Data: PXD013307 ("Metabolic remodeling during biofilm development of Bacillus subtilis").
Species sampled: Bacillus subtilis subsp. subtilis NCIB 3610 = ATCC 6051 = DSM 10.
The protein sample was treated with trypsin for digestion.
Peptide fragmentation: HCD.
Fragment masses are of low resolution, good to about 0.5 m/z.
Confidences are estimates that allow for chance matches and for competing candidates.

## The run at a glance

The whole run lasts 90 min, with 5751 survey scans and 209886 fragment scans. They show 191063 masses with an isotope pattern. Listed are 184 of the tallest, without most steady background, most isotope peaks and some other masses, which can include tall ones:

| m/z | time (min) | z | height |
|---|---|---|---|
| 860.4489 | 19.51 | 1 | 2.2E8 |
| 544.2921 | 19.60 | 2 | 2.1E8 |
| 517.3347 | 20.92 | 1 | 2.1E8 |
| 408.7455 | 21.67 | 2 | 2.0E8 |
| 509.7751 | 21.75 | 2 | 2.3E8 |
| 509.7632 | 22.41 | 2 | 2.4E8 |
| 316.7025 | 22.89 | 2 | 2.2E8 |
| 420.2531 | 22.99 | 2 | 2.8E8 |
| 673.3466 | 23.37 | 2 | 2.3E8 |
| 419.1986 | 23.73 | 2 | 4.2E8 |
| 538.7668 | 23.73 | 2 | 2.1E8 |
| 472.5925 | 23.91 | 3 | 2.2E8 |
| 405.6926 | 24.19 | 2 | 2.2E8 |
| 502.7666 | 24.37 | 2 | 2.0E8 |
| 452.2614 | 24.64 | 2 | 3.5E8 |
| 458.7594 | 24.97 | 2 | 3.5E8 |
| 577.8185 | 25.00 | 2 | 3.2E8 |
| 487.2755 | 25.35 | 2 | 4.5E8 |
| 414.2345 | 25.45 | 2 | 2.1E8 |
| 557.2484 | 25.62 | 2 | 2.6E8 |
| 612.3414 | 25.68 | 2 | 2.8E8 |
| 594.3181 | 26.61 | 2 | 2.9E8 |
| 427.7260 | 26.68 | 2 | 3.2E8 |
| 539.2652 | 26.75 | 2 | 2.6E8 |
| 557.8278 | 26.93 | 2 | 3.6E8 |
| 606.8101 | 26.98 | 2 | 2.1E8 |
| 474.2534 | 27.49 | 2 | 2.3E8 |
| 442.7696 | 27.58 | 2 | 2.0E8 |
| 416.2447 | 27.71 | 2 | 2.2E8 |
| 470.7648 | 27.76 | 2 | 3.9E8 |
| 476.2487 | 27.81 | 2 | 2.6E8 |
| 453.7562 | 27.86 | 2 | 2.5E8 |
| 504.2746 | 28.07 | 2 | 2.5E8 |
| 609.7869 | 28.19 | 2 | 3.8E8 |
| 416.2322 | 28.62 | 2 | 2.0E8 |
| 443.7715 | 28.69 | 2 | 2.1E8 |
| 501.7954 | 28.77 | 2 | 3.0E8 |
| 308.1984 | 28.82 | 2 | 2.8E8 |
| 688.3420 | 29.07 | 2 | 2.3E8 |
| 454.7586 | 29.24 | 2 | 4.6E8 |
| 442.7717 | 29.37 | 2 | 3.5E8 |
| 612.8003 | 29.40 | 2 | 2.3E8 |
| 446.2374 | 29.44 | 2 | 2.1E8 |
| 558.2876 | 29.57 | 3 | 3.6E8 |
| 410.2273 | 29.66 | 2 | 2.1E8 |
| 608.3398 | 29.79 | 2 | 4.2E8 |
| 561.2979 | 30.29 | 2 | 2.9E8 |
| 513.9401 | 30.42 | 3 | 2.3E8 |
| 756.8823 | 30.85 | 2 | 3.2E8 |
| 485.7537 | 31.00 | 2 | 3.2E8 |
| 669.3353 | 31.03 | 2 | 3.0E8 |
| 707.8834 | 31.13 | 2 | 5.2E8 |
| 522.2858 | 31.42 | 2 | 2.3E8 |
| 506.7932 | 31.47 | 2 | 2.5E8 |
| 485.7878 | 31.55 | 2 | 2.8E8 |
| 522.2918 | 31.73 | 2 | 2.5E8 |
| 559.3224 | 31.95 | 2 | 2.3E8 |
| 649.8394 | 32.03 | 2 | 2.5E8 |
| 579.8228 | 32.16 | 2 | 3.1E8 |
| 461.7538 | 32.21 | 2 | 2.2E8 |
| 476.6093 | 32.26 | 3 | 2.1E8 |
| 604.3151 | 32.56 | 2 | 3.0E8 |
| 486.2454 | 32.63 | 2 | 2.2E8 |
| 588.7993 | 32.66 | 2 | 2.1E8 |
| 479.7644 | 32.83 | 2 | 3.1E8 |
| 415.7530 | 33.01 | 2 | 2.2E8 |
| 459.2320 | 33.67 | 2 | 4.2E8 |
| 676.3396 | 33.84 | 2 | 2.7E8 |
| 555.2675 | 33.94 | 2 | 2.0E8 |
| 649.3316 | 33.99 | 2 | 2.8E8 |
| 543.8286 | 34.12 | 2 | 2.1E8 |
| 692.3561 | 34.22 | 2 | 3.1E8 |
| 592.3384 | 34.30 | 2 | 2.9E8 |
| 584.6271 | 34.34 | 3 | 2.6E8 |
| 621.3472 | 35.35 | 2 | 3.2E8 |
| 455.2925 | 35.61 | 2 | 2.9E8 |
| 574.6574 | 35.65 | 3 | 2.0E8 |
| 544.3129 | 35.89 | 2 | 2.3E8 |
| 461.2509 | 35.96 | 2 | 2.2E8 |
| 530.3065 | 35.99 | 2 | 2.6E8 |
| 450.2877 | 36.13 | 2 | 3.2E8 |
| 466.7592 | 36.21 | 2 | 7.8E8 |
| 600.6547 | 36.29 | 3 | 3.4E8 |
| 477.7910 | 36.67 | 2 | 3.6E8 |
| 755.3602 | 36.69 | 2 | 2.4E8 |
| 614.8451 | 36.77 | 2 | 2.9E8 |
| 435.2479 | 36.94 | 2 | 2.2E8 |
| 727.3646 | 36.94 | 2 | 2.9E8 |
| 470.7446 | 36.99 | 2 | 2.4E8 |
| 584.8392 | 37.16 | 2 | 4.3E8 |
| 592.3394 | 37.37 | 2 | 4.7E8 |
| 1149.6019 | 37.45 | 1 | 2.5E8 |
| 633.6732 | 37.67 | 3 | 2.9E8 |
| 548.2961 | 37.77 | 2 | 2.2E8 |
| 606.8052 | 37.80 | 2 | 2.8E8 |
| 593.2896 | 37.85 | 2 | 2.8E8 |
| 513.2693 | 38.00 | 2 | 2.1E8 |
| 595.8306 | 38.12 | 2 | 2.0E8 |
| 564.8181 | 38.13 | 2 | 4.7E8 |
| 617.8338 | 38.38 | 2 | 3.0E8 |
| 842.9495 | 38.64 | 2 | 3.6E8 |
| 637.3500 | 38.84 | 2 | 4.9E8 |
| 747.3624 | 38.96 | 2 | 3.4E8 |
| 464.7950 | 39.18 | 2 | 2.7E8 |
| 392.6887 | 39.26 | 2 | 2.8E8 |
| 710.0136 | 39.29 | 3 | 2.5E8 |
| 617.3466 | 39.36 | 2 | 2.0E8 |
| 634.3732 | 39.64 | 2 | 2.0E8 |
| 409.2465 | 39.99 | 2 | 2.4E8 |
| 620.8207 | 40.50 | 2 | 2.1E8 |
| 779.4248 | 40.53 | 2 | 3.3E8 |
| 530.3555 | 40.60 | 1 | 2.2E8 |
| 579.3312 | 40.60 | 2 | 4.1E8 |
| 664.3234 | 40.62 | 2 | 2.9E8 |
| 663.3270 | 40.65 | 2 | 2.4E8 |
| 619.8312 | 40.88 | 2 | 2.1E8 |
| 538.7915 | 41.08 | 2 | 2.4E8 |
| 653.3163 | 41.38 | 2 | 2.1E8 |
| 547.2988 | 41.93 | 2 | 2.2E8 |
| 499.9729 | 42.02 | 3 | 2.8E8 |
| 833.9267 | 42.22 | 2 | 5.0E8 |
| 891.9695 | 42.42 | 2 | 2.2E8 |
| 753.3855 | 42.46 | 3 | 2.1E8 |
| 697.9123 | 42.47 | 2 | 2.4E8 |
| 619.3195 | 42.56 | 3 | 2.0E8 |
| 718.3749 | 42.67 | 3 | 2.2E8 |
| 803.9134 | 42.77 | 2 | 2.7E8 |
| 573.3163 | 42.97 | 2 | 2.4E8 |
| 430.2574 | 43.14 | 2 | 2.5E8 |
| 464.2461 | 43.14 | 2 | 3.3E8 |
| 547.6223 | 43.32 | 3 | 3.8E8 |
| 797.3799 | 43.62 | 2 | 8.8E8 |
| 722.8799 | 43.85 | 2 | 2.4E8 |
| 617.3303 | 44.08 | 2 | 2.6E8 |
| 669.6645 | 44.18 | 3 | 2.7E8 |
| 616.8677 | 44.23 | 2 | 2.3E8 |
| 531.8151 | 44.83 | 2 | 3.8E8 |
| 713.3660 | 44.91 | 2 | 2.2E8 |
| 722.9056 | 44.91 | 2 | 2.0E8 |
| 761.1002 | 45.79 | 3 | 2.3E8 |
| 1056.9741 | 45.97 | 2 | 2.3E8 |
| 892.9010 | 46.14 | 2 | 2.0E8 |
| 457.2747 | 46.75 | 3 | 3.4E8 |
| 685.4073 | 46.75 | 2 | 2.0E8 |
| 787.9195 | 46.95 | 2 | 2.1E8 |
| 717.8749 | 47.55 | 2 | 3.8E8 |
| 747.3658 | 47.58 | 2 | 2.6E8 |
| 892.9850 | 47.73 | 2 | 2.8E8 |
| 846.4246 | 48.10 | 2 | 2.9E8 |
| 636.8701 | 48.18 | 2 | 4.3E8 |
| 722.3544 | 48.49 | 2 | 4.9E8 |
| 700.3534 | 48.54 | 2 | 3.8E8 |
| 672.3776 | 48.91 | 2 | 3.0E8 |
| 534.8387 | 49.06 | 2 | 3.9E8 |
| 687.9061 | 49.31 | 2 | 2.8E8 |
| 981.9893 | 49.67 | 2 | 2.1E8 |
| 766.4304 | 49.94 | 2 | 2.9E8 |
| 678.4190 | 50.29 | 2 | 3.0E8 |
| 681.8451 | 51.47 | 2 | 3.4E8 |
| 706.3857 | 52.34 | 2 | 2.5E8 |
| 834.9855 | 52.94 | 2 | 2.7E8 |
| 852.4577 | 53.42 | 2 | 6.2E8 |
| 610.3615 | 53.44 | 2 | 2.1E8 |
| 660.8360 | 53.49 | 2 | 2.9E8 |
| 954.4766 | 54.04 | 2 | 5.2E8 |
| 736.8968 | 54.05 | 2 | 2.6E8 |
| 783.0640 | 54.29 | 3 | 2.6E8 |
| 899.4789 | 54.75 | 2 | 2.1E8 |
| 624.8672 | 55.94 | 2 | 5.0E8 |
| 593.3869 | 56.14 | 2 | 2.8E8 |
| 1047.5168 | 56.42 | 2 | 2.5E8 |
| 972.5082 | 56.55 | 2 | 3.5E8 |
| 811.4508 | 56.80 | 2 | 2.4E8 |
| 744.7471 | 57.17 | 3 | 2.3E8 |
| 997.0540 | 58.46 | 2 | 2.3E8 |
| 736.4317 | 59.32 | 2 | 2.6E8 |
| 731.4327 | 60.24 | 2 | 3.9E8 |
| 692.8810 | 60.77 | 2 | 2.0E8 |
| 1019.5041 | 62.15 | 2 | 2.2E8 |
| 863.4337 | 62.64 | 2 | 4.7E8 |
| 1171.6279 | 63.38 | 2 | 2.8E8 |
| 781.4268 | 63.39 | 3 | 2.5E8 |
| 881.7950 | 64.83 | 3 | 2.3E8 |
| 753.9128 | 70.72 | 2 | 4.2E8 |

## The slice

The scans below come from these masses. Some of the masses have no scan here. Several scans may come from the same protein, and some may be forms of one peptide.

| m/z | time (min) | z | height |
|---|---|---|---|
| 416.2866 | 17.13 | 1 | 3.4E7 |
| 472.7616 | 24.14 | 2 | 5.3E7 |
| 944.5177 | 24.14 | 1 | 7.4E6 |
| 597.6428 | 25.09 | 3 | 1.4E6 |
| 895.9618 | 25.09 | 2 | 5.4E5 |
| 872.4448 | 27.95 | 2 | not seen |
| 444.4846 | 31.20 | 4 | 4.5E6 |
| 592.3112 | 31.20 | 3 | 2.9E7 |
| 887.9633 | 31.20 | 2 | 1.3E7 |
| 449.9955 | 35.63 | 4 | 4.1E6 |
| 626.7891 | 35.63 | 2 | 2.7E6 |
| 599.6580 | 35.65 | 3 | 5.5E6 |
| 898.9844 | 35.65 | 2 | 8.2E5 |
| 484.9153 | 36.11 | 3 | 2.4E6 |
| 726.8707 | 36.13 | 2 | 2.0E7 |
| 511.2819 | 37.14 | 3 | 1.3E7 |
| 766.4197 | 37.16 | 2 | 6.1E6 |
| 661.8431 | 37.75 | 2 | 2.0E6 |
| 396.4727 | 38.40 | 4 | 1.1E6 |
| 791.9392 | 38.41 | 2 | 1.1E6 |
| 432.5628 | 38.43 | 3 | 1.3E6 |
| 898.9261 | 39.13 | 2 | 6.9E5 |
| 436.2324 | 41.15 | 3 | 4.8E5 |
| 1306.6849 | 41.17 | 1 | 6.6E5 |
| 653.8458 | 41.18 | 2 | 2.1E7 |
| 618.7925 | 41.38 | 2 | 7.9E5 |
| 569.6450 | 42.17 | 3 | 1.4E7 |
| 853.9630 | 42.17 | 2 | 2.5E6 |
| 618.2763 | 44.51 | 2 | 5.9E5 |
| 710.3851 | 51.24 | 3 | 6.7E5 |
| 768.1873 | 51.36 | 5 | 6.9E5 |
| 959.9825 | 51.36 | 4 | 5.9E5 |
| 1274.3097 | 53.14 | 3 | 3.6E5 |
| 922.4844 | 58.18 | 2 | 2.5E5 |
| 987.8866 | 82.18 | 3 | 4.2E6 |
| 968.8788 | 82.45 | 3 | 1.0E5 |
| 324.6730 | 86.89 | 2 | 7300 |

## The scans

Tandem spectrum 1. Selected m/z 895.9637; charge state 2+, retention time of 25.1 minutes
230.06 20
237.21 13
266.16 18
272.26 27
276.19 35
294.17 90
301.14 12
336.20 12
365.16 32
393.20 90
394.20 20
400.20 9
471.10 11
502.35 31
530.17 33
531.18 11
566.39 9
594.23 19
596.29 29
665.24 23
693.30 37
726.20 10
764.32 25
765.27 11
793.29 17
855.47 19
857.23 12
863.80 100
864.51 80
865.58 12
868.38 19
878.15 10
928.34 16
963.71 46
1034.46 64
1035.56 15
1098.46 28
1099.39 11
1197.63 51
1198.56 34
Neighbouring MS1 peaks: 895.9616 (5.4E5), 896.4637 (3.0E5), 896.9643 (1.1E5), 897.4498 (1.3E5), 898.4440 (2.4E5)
Peak assignments: {"272.26": "y2 +PR", "596.29": "y6", "857.23": "y8 +NM(ox)", "928.34": "y9 +A", "1098.46": "y11 +AV", "294.17": "b3 +HGV", "393.20": "b4 +V", "530.17": "b5 +H", "693.30": "b6 +Y", "764.32": "b7 +A", "726.20": "y7-NH3", "276.19": "b3-H2O", "266.16": "a3", "365.16": "a4", "665.24": "a6", "394.20": "b4 13C", "531.18": "b5 13C", "765.27": "b7 13C", "1099.39": "y11 13C"}
Match: HGVVHYAVANM(ox)PGAVPR
Confidence: almost certain, 99%
Other possibilities: n/a
Protein: Alanine dehydrogenase (ald, Q08352)

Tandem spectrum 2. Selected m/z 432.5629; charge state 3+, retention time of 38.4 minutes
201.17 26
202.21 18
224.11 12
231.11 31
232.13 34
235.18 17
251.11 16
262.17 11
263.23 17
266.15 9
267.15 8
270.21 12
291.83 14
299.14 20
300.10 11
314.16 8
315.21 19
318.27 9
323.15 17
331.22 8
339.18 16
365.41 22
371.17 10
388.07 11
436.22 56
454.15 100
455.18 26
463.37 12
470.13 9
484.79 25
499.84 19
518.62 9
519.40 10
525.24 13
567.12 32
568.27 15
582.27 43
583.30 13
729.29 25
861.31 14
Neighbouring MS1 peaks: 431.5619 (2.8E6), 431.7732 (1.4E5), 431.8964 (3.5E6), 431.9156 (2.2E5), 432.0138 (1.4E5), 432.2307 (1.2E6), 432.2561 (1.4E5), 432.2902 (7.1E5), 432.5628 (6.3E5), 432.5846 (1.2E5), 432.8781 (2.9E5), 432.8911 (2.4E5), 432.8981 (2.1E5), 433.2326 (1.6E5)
Peak assignments: {"388.07": "y3 +QIK", "525.24": "y4 +H", "263.23": "y4^2+", "582.27": "y5 +G", "291.83": "y5^2+", "729.29": "y6 +F", "365.41": "y6^2+", "470.13": "y8^2+ +D(-h2o)I", "454.15": "b4", "567.12": "b5 +I", "371.17": "y3-NH3", "224.11": "b2-H2O", "339.18": "b3-H2O", "518.62": "b9^2+ or y9-H2O^2+", "455.18": "b4 13C", "568.27": "b5 13C", "583.30": "y5 13C"}
Match: QLDD(-h2o)IFGHQIK
Confidence: more likely than not, 75%
Other possibilities: QLD(-h2o)DIFGHQIK - less likely, 15%
Same sequence; the site is what is uncertain.
Protein: Alanine dehydrogenase (ald, Q08352)

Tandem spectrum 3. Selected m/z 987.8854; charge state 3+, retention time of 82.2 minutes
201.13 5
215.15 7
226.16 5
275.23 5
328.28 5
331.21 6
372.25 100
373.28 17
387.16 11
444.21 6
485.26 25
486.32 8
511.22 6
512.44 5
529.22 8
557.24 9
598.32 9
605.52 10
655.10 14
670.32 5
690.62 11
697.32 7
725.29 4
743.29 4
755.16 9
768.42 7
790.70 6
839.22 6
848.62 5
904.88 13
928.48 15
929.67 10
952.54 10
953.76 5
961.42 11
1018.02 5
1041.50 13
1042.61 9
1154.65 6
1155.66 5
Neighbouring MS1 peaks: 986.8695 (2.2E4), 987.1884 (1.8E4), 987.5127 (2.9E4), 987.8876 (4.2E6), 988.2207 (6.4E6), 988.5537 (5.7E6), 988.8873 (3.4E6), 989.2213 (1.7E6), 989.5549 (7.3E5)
Peak assignments: {"275.23": "y3 +GAK", "372.25": "y4 +P", "485.26": "y5 +I", "598.32": "y6 +L", "768.42": "y8 +AV", "928.48": "y9 +C(cam)", "1041.50": "y10 +I", "1154.65": "y11 +L", "215.15": "b2 +TL", "328.28": "b3 +I", "529.22": "b5 +SN", "725.29": "b7 +PV", "952.54": "b9 +NI", "605.52": "b12^2+ +ADA", "690.62": "b14^2+ +VA", "755.16": "b15^2+ +E", "904.88": "b18^2+ +ADL", "1018.02": "b20^2+ +LI", "201.13": "y2-NH3", "511.22": "b5-H2O", "387.16": "a4", "373.28": "y4 13C", "486.32": "y5 13C", "929.67": "y9 13C", "1042.61": "y10 13C", "1155.66": "y11 13C"}
Match: TLISNPVNIADAVAEADLLIC(cam)AVLIPGAK
Confidence: almost certain, 99%
Other possibilities: n/a
Protein: Alanine dehydrogenase (ald, Q08352)

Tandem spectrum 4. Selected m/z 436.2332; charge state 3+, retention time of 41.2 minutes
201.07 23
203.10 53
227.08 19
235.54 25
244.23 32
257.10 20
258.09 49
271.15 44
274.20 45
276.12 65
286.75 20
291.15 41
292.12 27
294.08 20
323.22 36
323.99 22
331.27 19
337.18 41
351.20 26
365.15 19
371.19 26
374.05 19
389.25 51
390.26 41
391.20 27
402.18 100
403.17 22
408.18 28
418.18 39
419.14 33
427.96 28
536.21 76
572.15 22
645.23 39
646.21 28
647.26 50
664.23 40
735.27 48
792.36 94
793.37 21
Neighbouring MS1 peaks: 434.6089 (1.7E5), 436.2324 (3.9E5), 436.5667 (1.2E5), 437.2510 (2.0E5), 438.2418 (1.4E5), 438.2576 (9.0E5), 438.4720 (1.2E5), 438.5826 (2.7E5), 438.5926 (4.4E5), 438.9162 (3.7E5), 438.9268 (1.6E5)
Peak assignments: {"276.12": "y2 +EK", "389.25": "y3 +L", "536.21": "y4 +F", "664.23": "y5 +Q", "735.27": "y6 +A", "792.36": "y7 +G", "203.10": "b2 +MA", "274.20": "b3 +A", "402.18": "b4 +Q", "286.75": "b6^2+ +IG", "371.19": "y3-H2O", "403.17": "b4 13C", "793.37": "y7 13C"}
Match: MAAQIGAQFLEK
Confidence: almost certain, 99%
Other possibilities: n/a
Protein: Alanine dehydrogenase (ald, Q08352)

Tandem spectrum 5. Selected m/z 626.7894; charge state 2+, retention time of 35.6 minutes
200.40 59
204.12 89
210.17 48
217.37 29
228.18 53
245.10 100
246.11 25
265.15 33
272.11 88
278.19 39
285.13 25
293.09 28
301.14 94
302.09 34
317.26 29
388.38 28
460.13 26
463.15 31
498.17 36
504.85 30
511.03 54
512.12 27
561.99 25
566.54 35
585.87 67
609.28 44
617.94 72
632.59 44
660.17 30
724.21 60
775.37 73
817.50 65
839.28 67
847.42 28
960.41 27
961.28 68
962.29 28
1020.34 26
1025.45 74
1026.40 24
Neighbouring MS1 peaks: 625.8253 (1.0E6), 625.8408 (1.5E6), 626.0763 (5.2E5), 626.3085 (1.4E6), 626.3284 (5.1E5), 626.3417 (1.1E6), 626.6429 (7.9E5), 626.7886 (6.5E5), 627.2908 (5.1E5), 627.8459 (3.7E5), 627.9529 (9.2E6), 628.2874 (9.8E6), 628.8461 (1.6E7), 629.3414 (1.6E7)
Peak assignments: {"278.19": "y2 +MK", "724.21": "y6", "839.28": "y7 +D", "1025.45": "y8 +W", "228.18": "b2 +QV", "210.17": "b2-H2O", "617.94": "prec-H2O^2+", "1026.40": "y8 13C"}
Match: QVWDAEM(ox)VMK
Confidence: more likely than not, 80%
Other possibilities: QVWDAEMVM(ox)K - less likely, 5%
Same sequence; the site is what is uncertain.
Protein: Alanine dehydrogenase (ald, Q08352)

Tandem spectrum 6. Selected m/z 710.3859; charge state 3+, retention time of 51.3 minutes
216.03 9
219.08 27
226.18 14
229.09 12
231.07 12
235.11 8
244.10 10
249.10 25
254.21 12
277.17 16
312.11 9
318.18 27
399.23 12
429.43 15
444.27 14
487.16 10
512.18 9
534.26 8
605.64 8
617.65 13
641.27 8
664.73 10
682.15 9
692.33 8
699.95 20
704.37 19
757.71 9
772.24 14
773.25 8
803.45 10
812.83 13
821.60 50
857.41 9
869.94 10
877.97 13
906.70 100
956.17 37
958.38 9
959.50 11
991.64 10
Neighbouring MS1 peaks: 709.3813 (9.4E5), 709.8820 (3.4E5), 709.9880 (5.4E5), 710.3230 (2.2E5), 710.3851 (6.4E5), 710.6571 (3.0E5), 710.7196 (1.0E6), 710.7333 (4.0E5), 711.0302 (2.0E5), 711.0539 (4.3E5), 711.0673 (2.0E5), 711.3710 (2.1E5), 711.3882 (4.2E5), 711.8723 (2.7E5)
Peak assignments: {"444.27": "y3 +RLR", "857.41": "y7", "429.43": "y7^2+", "699.95": "y12^2+", "757.71": "y13^2+ +D", "821.60": "y15^2+ +GA", "877.97": "y16^2+ +L", "906.70": "y17^2+ +G", "956.17": "y18^2+ +V", "991.64": "y19^2+ +A", "219.08": "b2 +M(ox)A", "318.18": "b3 +V", "534.26": "y9-H2O^2+"}
Match: M(ox)AVGLGADVTIIDLNADRLR
Confidence: almost certain, 99%
Other possibilities: n/a
Protein: Alanine dehydrogenase (ald, Q08352)

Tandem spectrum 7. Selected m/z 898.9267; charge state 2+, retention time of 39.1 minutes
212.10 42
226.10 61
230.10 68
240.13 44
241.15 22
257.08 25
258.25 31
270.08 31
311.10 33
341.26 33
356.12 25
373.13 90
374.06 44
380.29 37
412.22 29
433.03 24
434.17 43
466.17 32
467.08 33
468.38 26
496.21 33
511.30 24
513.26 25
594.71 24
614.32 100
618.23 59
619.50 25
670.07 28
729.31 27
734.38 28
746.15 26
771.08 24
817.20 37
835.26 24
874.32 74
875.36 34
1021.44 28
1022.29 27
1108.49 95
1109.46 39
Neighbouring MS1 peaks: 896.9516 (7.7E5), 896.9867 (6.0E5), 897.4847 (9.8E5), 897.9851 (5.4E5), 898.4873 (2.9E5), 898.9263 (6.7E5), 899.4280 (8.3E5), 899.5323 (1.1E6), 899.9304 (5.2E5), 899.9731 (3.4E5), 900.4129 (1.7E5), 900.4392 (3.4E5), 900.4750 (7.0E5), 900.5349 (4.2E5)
Peak assignments: {"373.13": "y3 +PTR", "618.23": "y6 +GGM", "746.15": "y7 +Q", "817.20": "y8 +A", "874.32": "y9 +G", "1021.44": "y10 +F", "1108.49": "y11 +S", "230.10": "b3 +AAS", "356.12": "y3-NH3", "729.31": "y7-NH3", "212.10": "b3-H2O", "412.22": "b5-H2O", "511.30": "b6-H2O or y10^2+", "875.36": "y9 13C", "1109.46": "y11 13C"}
Match: AASLSVC(cam)SFGAQGGMPTR
Confidence: highly likely, 90%
Other possibilities: n/a
Protein: Ribokinase (rbsK, P36945)

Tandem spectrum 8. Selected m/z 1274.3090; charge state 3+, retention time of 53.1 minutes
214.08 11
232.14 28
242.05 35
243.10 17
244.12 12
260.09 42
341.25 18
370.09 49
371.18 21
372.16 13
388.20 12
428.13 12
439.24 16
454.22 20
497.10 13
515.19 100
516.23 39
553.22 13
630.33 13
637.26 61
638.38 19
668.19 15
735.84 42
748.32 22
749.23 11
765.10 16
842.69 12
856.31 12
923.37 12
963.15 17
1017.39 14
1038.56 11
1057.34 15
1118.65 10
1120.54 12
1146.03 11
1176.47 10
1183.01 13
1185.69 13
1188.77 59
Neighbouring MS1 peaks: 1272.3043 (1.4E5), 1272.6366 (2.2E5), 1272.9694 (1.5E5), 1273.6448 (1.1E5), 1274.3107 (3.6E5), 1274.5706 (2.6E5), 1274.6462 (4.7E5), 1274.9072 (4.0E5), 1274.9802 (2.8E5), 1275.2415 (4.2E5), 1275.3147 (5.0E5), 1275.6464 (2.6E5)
Peak assignments: {"439.24": "y3 +YEK", "637.26": "y5 +PT", "1017.39": "y8 +HDQ", "735.84": "y12^2+", "1120.54": "y20^2+", "260.09": "b2 +QM", "388.20": "b3 +K", "748.32": "y6-NH3", "242.05": "b2-H2O", "370.09": "b3-H2O", "1038.56": "b10-NH3", "232.14": "a2", "638.38": "y5 13C", "749.23": "y6-NH3 13C"}
Match: QMKPGSVIVDVAIDQGGIVETVDHITTHDQPTYEK
Confidence: highly likely, 90%
Other possibilities: n/a
Protein: Alanine dehydrogenase (ald, Q08352)

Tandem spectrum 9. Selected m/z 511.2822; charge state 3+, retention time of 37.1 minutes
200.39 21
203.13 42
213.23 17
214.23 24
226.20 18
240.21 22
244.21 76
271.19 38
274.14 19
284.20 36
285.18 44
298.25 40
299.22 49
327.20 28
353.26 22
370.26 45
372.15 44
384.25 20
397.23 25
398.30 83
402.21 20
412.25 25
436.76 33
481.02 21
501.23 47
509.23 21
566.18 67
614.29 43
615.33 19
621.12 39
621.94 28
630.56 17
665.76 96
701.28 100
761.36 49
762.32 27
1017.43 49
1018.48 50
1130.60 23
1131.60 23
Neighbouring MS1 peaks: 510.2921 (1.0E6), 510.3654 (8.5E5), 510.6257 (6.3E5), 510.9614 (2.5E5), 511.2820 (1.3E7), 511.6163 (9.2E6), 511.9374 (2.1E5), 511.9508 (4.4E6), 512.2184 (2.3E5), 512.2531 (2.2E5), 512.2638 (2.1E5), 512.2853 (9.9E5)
Against scan 4, the neutral mass is about 225.15 Da heavier. The peaks in common include that scan's b2, b3 and b4. Moved by the same mass: that scan's y2 to 501.23 (y4 here), y3 to 614.29 (y5 here), y4 to 761.36 (y6 here), y7 to 1017.43 (y9 here).
Peak assignments: {"244.21": "y2 +PK", "372.15": "y3 +K", "501.23": "y4 +E", "614.29": "y5 +L", "761.36": "y6 +F", "481.02": "y8^2+ +AQ", "1017.43": "y9 +G", "509.23": "y9^2+", "1130.60": "y10 +I", "566.18": "y10^2+", "665.76": "y12^2+ +AQ", "701.28": "y13^2+ +A", "203.13": "b2 +MA", "274.14": "b3 +A", "402.21": "b4 +Q", "615.33": "y5 13C", "762.32": "y6 13C"}
Match: MAAQIGAQFLEKPK
Confidence: almost certain, 99%
Other possibilities: n/a
Protein: Alanine dehydrogenase (ald, Q08352)

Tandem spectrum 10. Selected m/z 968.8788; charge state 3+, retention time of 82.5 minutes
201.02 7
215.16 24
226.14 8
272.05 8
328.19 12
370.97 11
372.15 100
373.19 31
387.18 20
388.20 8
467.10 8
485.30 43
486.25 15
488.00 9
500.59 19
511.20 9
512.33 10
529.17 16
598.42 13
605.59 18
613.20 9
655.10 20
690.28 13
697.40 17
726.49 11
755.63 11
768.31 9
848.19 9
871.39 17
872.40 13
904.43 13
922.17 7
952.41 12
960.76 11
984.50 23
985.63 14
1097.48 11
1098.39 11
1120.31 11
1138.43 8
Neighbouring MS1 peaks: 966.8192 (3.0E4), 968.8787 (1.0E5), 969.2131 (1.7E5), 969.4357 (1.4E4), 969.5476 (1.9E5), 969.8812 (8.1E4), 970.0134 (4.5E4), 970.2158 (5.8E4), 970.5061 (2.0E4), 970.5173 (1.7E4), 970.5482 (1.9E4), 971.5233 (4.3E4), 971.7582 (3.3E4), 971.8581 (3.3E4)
Relative to scan 3, the neutral mass is about 57.02 Da lighter. Shared peaks include that scan's b3, b5, b9, b18^2+, y4, y5, y6 and y8. Shifted by that mass: that scan's y9 to 871.39, y10 to 984.50, y11 to 1097.48.
Peak assignments: {"372.15": "y4", "485.30": "y5 +I", "598.42": "y6 +L", "697.40": "y7 +V", "768.31": "y8 +A", "871.39": "y9 +C", "984.50": "y10 +I", "1097.48": "y11 +L", "215.16": "b2 +TL", "328.19": "b3 +I", "529.17": "b5 +SN", "952.41": "b9", "1138.43": "b11 +AD", "904.43": "b18^2+", "201.02": "y2-NH3", "511.20": "b5-H2O", "387.18": "a4", "512.33": "b10^2+ or b5-NH3", "848.19": "b17^2+ or y17^2+", "373.19": "y4 13C", "486.25": "y5 13C", "985.63": "y10 13C"}
Match: TLISNPVNIADAVAEADLLICAVLIPGAK
Confidence: almost certain, 99%
Other possibilities: n/a
Protein: Alanine dehydrogenase (ald, Q08352)

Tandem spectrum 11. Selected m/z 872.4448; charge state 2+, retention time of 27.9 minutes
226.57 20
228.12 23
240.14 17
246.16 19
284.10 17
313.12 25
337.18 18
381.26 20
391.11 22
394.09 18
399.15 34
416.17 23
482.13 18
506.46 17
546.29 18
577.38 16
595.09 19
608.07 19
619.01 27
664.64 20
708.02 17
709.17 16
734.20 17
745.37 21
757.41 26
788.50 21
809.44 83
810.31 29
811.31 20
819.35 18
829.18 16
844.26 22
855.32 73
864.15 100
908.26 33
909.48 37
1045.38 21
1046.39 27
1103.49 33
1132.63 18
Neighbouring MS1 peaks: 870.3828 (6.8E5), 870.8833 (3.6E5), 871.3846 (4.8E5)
Peak assignments: {"246.16": "y2 +AR", "416.17": "y4 +AV", "708.02": "y6 +YE", "809.44": "y7 +T", "908.26": "y8 +V", "1045.38": "y9 +H", "228.12": "y2-H2O", "399.15": "y4-NH3", "819.35": "b9-NH3", "864.15": "prec-NH3^2+", "810.31": "y7 13C"}
Match: AGLNTANGHVTYEAVAR
Confidence: highly likely, 90%
Other possibilities: n/a
Protein: Alanine dehydrogenase (ald, Q08352)

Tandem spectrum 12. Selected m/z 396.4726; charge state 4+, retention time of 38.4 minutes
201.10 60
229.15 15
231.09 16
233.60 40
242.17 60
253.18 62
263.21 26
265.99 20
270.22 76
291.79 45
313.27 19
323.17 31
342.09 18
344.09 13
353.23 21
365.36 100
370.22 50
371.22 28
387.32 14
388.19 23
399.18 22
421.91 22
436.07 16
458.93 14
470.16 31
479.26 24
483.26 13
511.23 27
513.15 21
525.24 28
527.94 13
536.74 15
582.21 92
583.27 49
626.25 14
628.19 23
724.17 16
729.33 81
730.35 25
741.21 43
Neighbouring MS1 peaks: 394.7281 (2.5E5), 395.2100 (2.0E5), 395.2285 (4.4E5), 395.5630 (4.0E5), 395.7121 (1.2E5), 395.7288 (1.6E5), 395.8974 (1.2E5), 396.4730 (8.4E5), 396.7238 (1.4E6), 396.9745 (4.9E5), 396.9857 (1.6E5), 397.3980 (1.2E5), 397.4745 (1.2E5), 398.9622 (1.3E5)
Peak assignments: {"388.19": "y3 +QIK", "525.24": "y4 +H", "263.21": "y4^2+", "582.21": "y5 +G", "291.79": "y5^2+", "729.33": "y6 +F", "365.36": "y6^2+", "421.91": "y7^2+ +I", "479.26": "y8^2+ +D", "536.74": "y9^2+ +D", "270.22": "b2 +LR", "511.23": "b4 +QL", "626.25": "b5 +D", "741.21": "b6 +D", "242.17": "a2", "483.26": "a4", "370.22": "a3 or y3-H2O", "730.35": "y6 13C"}
Match: LRQLDDIFGHQIK
Confidence: almost certain, 99%
Other possibilities: n/a
Protein: Alanine dehydrogenase (ald, Q08352)

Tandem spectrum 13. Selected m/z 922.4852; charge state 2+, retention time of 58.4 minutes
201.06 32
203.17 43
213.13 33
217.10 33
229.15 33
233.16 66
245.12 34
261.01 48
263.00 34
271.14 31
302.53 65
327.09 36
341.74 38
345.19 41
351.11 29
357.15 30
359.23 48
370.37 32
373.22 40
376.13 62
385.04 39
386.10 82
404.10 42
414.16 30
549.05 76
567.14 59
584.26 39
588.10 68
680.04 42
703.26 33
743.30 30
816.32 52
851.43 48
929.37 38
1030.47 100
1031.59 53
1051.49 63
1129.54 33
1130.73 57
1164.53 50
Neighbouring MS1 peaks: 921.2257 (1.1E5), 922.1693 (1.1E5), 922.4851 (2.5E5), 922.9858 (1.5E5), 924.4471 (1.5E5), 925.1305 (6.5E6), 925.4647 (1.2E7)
Peak assignments: {"588.10": "y5", "703.26": "y6 +D", "816.32": "y7 +I", "929.37": "y8 +I", "1030.47": "y9 +T", "1129.54": "y10 +V", "743.30": "y14^2+", "203.17": "b2 +MA", "359.23": "b4 +VG", "1031.59": "y9 13C"}
Match: MAVGLGADVTIIDLNADR
Confidence: almost certain, 99%
Other possibilities: n/a
Protein: Alanine dehydrogenase (ald, Q08352)

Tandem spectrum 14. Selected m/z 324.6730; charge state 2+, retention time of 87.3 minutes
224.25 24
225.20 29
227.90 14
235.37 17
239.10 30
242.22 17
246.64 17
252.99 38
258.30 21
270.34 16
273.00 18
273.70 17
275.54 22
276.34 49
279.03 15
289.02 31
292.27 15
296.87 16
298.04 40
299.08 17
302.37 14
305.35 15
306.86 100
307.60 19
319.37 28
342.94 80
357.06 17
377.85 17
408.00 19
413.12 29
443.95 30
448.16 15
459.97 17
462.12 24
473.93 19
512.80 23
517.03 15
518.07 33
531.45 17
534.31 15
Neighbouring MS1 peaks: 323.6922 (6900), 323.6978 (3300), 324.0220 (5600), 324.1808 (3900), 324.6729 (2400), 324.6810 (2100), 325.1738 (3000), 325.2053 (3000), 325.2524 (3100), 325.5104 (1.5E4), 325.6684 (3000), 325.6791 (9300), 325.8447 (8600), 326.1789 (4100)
Peak assignments: none
Match: no peptide assigned

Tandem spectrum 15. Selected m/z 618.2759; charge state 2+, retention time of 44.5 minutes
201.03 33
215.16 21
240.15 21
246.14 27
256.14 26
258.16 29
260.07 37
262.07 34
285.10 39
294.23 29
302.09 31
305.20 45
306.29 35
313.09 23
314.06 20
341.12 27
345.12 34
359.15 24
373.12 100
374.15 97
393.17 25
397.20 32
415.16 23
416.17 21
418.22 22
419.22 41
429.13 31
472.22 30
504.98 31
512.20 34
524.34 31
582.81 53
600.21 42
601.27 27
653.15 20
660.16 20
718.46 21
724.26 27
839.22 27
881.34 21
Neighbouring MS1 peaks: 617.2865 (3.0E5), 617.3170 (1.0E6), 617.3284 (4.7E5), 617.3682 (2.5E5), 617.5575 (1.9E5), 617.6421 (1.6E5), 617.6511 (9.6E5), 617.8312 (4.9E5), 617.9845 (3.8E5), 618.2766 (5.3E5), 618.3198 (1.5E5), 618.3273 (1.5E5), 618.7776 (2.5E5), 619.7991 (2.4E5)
Peak assignments: {"294.23": "y2 +M(ox)K", "393.17": "y3 +V", "524.34": "y4 +M", "653.15": "y5 +E", "724.26": "y6 +A", "839.22": "y7 +D", "397.20": "b3 +(pyro)-QVW", "512.20": "b4 +D"}
Match: (pyro)-QVWDAEMVM(ox)K
Confidence: highly likely, 85%
Other possibilities: (pyro)-QVWDAEM(ox)VMK - less likely, 10%
Same sequence; the site is what is uncertain.
Protein: Alanine dehydrogenase (ald, Q08352)

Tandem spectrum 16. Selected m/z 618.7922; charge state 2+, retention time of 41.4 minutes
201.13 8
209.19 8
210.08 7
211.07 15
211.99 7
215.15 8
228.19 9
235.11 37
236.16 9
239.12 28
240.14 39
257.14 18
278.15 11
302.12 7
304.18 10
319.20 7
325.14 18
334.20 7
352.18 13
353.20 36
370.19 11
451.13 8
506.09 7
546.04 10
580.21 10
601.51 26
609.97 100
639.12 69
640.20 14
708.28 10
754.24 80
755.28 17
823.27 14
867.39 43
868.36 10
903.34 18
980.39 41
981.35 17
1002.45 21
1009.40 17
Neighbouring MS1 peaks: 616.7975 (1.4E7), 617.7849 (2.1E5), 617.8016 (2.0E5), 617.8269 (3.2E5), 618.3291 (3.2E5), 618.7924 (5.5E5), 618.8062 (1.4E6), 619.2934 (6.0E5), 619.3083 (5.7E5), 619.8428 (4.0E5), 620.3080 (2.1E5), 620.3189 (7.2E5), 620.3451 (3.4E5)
Peak assignments: {"278.15": "y2 +MK", "319.20": "y5^2+ +EMV", "708.28": "y6 +A", "823.27": "y7 +D", "1009.40": "y8 +W", "228.19": "b2 +QV", "211.07": "b2-NH3", "609.97": "prec-H2O^2+"}
Match: QVWDAEMVMK
Confidence: almost certain, 99%
Other possibilities: n/a
Protein: Alanine dehydrogenase (ald, Q08352)

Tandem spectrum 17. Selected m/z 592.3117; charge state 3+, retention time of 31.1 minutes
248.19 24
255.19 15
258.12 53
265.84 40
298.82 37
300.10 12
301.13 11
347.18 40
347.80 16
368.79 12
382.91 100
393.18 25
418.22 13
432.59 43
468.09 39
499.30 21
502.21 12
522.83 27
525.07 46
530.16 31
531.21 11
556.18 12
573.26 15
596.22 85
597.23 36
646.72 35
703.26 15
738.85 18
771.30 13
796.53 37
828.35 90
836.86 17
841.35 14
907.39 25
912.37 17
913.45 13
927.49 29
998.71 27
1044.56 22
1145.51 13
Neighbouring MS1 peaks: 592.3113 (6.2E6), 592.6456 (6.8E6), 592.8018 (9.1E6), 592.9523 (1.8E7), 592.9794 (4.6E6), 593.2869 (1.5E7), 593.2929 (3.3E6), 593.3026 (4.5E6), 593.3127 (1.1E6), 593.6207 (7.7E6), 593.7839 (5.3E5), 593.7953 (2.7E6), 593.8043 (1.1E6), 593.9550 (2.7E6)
Compared with scan 1, this peptide measures about 16.00 Da lighter. The peaks in common include that scan's b4, b5 and y6. Moved by the same mass: scan 1's y8 to 841.35, y9 to 912.37.
Peak assignments: {"499.30": "y5", "596.22": "y6 +P", "298.82": "y6^2+", "841.35": "y8 +NM", "912.37": "y9 +A", "393.18": "b4", "530.16": "b5 +H", "265.84": "b5^2+", "347.18": "b6^2+ +Y", "382.91": "b7^2+ +A", "432.59": "b8^2+ +V", "468.09": "b9^2+ +A", "525.07": "b10^2+ +N", "703.26": "b14^2+", "502.21": "a5 or b15^3+", "531.21": "b5 13C", "597.23": "y6 13C", "913.45": "y9 13C"}
Match: HGVVHYAVANMPGAVPR
Confidence: almost certain, 99%
Other possibilities: n/a
Protein: Alanine dehydrogenase (ald, Q08352)

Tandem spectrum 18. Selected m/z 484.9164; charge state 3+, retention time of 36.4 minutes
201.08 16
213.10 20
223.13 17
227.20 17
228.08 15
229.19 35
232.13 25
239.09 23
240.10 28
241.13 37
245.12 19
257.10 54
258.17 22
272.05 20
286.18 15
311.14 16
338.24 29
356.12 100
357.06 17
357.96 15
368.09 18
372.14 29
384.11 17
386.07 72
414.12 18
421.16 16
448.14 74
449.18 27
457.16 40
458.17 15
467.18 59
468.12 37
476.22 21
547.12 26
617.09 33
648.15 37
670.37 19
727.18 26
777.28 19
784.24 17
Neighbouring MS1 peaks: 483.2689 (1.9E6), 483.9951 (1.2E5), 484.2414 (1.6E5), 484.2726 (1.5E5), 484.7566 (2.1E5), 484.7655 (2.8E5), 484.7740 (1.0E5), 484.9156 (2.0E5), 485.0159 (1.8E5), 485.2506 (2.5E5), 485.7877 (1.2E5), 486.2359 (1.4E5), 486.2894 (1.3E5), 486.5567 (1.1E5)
Peak assignments: {"232.13": "y2 +GR", "448.14": "y4 +SE", "648.15": "y6 +TV", "777.28": "y7 +E", "240.10": "b3-H2O", "311.14": "b4-H2O", "547.12": "y5 or b11^2+", "449.18": "y4 13C"}
Match: GVTAIAYETVSEGR
Confidence: highly likely, 90%
Other possibilities: n/a
Protein: Alanine dehydrogenase (ald, Q08352)

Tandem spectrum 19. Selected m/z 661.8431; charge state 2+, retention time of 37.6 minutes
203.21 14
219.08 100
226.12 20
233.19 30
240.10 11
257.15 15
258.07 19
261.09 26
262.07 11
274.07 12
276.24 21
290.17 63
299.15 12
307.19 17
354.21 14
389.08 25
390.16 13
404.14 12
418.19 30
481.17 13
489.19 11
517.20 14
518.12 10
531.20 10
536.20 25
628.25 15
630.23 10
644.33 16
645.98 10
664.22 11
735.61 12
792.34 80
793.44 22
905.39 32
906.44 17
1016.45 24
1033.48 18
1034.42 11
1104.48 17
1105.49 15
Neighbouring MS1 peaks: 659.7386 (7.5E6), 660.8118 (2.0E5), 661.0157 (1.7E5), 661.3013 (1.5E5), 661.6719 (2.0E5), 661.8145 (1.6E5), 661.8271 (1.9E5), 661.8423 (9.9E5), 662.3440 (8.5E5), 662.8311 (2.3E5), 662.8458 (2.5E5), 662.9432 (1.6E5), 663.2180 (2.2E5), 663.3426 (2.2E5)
Against scan 4, this peptide measures about 15.99 Da heavier. The peaks in common include that scan's y2, y3, y4, y5 and y7. Shifted by that mass: scan 4's b2 to 219.08, b3 to 290.17, b4 to 418.19.
Peak assignments: {"276.24": "y2 +EK", "389.08": "y3 +L", "536.20": "y4 +F", "664.22": "y5 +Q", "792.34": "y7 +GA", "905.39": "y8 +I", "1033.48": "y9 +Q", "517.20": "y9^2+", "1104.48": "y10 +A", "219.08": "b2 +M(ox)A", "290.17": "b3 +A", "418.19": "b4 +Q", "531.20": "b5 +I", "258.07": "y2-H2O", "1016.45": "y9-NH3", "793.44": "y7 13C", "906.44": "y8 13C", "1034.42": "y9 13C", "1105.49": "y10 13C"}
Match: M(ox)AAQIGAQFLEK
Confidence: almost certain, 99%
Other possibilities: n/a
Protein: Alanine dehydrogenase (ald, Q08352)

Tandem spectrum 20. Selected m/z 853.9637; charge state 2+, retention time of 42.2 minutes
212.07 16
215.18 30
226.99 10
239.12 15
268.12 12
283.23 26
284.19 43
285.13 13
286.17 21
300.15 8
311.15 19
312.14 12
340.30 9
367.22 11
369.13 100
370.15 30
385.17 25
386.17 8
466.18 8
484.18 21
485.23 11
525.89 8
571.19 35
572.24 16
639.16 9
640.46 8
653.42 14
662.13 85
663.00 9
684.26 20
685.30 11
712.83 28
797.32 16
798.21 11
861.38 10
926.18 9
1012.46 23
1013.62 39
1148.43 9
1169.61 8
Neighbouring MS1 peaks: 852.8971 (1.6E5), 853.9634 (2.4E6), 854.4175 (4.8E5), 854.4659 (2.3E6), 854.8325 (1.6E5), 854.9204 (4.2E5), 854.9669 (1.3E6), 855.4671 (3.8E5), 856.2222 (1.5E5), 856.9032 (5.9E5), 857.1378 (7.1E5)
Peak assignments: {"312.14": "y2 +HR", "369.13": "y3 +G", "484.18": "y4 +N(deam)", "571.19": "y5 +S", "684.26": "y6 +I", "797.32": "y7 +L", "1012.46": "y9 +SQ", "662.13": "y13^2+", "712.83": "y14^2+ +T", "284.19": "b3 +VAL", "385.17": "b4 +T", "466.18": "y4-H2O", "367.22": "b4-H2O", "370.15": "y3 13C", "386.17": "b4 13C", "572.24": "y5 13C", "685.30": "y6 13C", "798.21": "y7 13C"}
Match: VALTPGGVSQLISN(deam)GHR
Confidence: highly likely, 95%
Other possibilities: n/a
Protein: Alanine dehydrogenase (ald, Q08352)

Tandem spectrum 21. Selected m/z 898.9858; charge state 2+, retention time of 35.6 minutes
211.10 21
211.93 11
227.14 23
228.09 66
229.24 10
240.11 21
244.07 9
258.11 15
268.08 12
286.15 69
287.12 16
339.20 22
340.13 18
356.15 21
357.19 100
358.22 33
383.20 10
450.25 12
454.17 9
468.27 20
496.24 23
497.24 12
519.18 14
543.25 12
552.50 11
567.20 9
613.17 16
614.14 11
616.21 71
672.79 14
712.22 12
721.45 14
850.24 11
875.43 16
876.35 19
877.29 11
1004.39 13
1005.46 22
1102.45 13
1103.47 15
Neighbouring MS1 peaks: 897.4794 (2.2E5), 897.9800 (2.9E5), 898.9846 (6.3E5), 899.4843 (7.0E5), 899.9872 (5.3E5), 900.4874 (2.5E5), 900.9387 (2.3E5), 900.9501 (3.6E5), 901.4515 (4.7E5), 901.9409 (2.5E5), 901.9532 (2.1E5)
Peak assignments: {"450.25": "y3 +FRK", "613.17": "y4 +Y", "712.22": "y5 +V", "875.43": "y6 +Y", "1004.39": "y7 +E", "616.21": "y9^2+ +PE", "228.09": "b2 +VK", "357.19": "b3 +E", "454.17": "b4 +P", "543.25": "b9^2+", "286.15": "y2-NH3", "211.10": "b2-NH3", "339.20": "b3-H2O", "567.20": "b5 or y8^2+", "358.22": "b3 13C"}
Match: VKEPLPEEYVYFRK
Confidence: almost certain, 99%
Other possibilities: n/a
Protein: Alanine dehydrogenase (ald, Q08352)

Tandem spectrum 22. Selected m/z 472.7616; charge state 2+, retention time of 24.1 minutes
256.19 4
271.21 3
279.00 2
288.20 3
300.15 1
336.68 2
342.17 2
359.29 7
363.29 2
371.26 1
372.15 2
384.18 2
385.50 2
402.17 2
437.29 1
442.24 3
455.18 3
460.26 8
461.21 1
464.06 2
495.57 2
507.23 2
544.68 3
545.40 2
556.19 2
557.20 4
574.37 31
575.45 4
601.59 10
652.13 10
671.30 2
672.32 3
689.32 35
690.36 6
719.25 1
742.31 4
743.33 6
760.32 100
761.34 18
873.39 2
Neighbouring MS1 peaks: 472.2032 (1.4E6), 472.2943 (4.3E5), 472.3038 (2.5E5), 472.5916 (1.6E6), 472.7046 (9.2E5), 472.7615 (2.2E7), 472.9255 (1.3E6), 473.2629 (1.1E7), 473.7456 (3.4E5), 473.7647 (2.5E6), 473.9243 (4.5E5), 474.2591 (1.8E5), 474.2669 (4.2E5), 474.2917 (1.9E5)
Peak assignments: {"288.20": "y2 +LR", "359.29": "y3 +A", "460.26": "y4 +T", "574.37": "y5 +N", "689.32": "y6 +D", "760.32": "y7 +A", "873.39": "y8 +L", "256.19": "b3 +ALA", "271.21": "y2-NH3", "442.24": "y4-H2O", "557.20": "y5-NH3", "672.32": "y6-NH3", "743.33": "y7-NH3", "461.21": "y4 13C", "575.45": "y5 13C", "690.36": "y6 13C", "761.34": "y7 13C"}
Match: ALADNTALR
Confidence: almost certain, 99%
Other possibilities: n/a
Protein: Alanine dehydrogenase (ald, Q08352)

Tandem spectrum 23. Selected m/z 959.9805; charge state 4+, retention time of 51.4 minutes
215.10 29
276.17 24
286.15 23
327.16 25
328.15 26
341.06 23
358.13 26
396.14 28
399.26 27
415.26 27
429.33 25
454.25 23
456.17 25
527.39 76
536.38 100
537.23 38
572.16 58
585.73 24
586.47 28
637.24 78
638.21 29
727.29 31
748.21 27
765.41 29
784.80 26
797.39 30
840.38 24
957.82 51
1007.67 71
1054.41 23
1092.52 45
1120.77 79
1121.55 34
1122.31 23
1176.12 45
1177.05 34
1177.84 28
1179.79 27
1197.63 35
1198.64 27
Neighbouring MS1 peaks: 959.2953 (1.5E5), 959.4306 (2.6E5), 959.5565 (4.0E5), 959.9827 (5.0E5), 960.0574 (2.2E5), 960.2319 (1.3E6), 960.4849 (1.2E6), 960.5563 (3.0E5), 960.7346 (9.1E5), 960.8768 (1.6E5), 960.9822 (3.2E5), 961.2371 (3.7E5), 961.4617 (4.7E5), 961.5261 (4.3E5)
Peak assignments: {"637.24": "y5", "765.41": "y6 +Q", "1092.52": "y19^2+", "1120.77": "y20^2+ +G", "429.33": "b8^2+", "536.38": "b10^2+ +VD", "585.73": "b11^2+ +V", "748.21": "y6-NH3", "840.38": "b8-NH3", "276.17": "y2 or b2", "1054.41": "b10-NH3 or y18-H2O^2+", "638.21": "y5 13C"}
Match: QM(ox)KPGSVIVDVAIDQGGIVETVDHITTHDQPTYEK
Confidence: highly likely, 90%
Other possibilities: n/a
Protein: Alanine dehydrogenase (ald, Q08352)

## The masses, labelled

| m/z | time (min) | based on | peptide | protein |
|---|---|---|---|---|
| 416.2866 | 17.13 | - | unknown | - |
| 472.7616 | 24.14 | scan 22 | ALADNTALR | ald |
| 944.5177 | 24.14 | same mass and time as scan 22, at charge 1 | ALADNTALR | ald |
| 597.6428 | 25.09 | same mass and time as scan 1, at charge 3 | HGVVHYAVANM(ox)PGAVPR | ald |
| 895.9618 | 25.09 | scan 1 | HGVVHYAVANM(ox)PGAVPR | ald |
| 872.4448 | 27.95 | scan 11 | AGLNTANGHVTYEAVAR | ald |
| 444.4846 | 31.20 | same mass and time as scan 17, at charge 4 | HGVVHYAVANMPGAVPR | ald |
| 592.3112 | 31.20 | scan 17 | HGVVHYAVANMPGAVPR | ald |
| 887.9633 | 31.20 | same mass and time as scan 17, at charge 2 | HGVVHYAVANMPGAVPR | ald |
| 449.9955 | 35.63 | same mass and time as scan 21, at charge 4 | VKEPLPEEYVYFRK | ald |
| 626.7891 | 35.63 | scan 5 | QVWDAEM(ox)VMK (site uncertain) | ald |
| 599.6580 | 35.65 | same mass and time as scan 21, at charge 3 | VKEPLPEEYVYFRK | ald |
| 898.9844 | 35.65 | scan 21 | VKEPLPEEYVYFRK | ald |
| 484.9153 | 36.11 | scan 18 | GVTAIAYETVSEGR | ald |
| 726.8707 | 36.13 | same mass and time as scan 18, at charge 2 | GVTAIAYETVSEGR | ald |
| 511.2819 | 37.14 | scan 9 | MAAQIGAQFLEKPK | ald |
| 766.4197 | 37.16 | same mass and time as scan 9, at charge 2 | MAAQIGAQFLEKPK | ald |
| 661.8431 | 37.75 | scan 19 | M(ox)AAQIGAQFLEK | ald |
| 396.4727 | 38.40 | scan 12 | LRQLDDIFGHQIK | ald |
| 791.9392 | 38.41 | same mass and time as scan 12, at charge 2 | LRQLDDIFGHQIK | ald |
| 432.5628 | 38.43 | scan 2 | QLDD(-h2o)IFGHQIK (site uncertain) | ald |
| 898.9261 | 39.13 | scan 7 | AASLSVC(cam)SFGAQGGMPTR | rbsK |
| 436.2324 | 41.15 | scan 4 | MAAQIGAQFLEK | ald |
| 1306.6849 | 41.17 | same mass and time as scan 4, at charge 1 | MAAQIGAQFLEK | ald |
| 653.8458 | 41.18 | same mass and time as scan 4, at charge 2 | MAAQIGAQFLEK | ald |
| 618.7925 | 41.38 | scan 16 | QVWDAEMVMK | ald |
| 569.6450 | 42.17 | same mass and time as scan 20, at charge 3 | VALTPGGVSQLISN(deam)GHR | ald |
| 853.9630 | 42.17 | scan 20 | VALTPGGVSQLISN(deam)GHR | ald |
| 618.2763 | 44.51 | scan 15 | (pyro)-QVWDAEMVM(ox)K (site uncertain) | ald |
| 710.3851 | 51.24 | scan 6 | M(ox)AVGLGADVTIIDLNADRLR | ald |
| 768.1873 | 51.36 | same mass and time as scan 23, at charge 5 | QM(ox)KPGSVIVDVAIDQGGIVETVDHITTHDQPTYEK | ald |
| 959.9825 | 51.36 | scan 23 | QM(ox)KPGSVIVDVAIDQGGIVETVDHITTHDQPTYEK | ald |
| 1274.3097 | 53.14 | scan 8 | QMKPGSVIVDVAIDQGGIVETVDHITTHDQPTYEK | ald |
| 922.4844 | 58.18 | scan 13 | MAVGLGADVTIIDLNADR | ald |
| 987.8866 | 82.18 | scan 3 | TLISNPVNIADAVAEADLLIC(cam)AVLIPGAK | ald |
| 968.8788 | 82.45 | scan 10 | TLISNPVNIADAVAEADLLICAVLIPGAK | ald |
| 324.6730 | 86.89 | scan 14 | unknown | - |

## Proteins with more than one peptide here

- Scans 1, 2, 3, 4, 5, 6, 8, 9, 10, 11, 12, 13, 15, 16, 17, 18, 19, 20, 21, 22 and 23: 15 peptides of Alanine dehydrogenase (ald, Q08352). These scans cover residues 16-32, 63-86, 110-123, 138-151, 184-243, 255-306 and 331-356 of its 378 residues.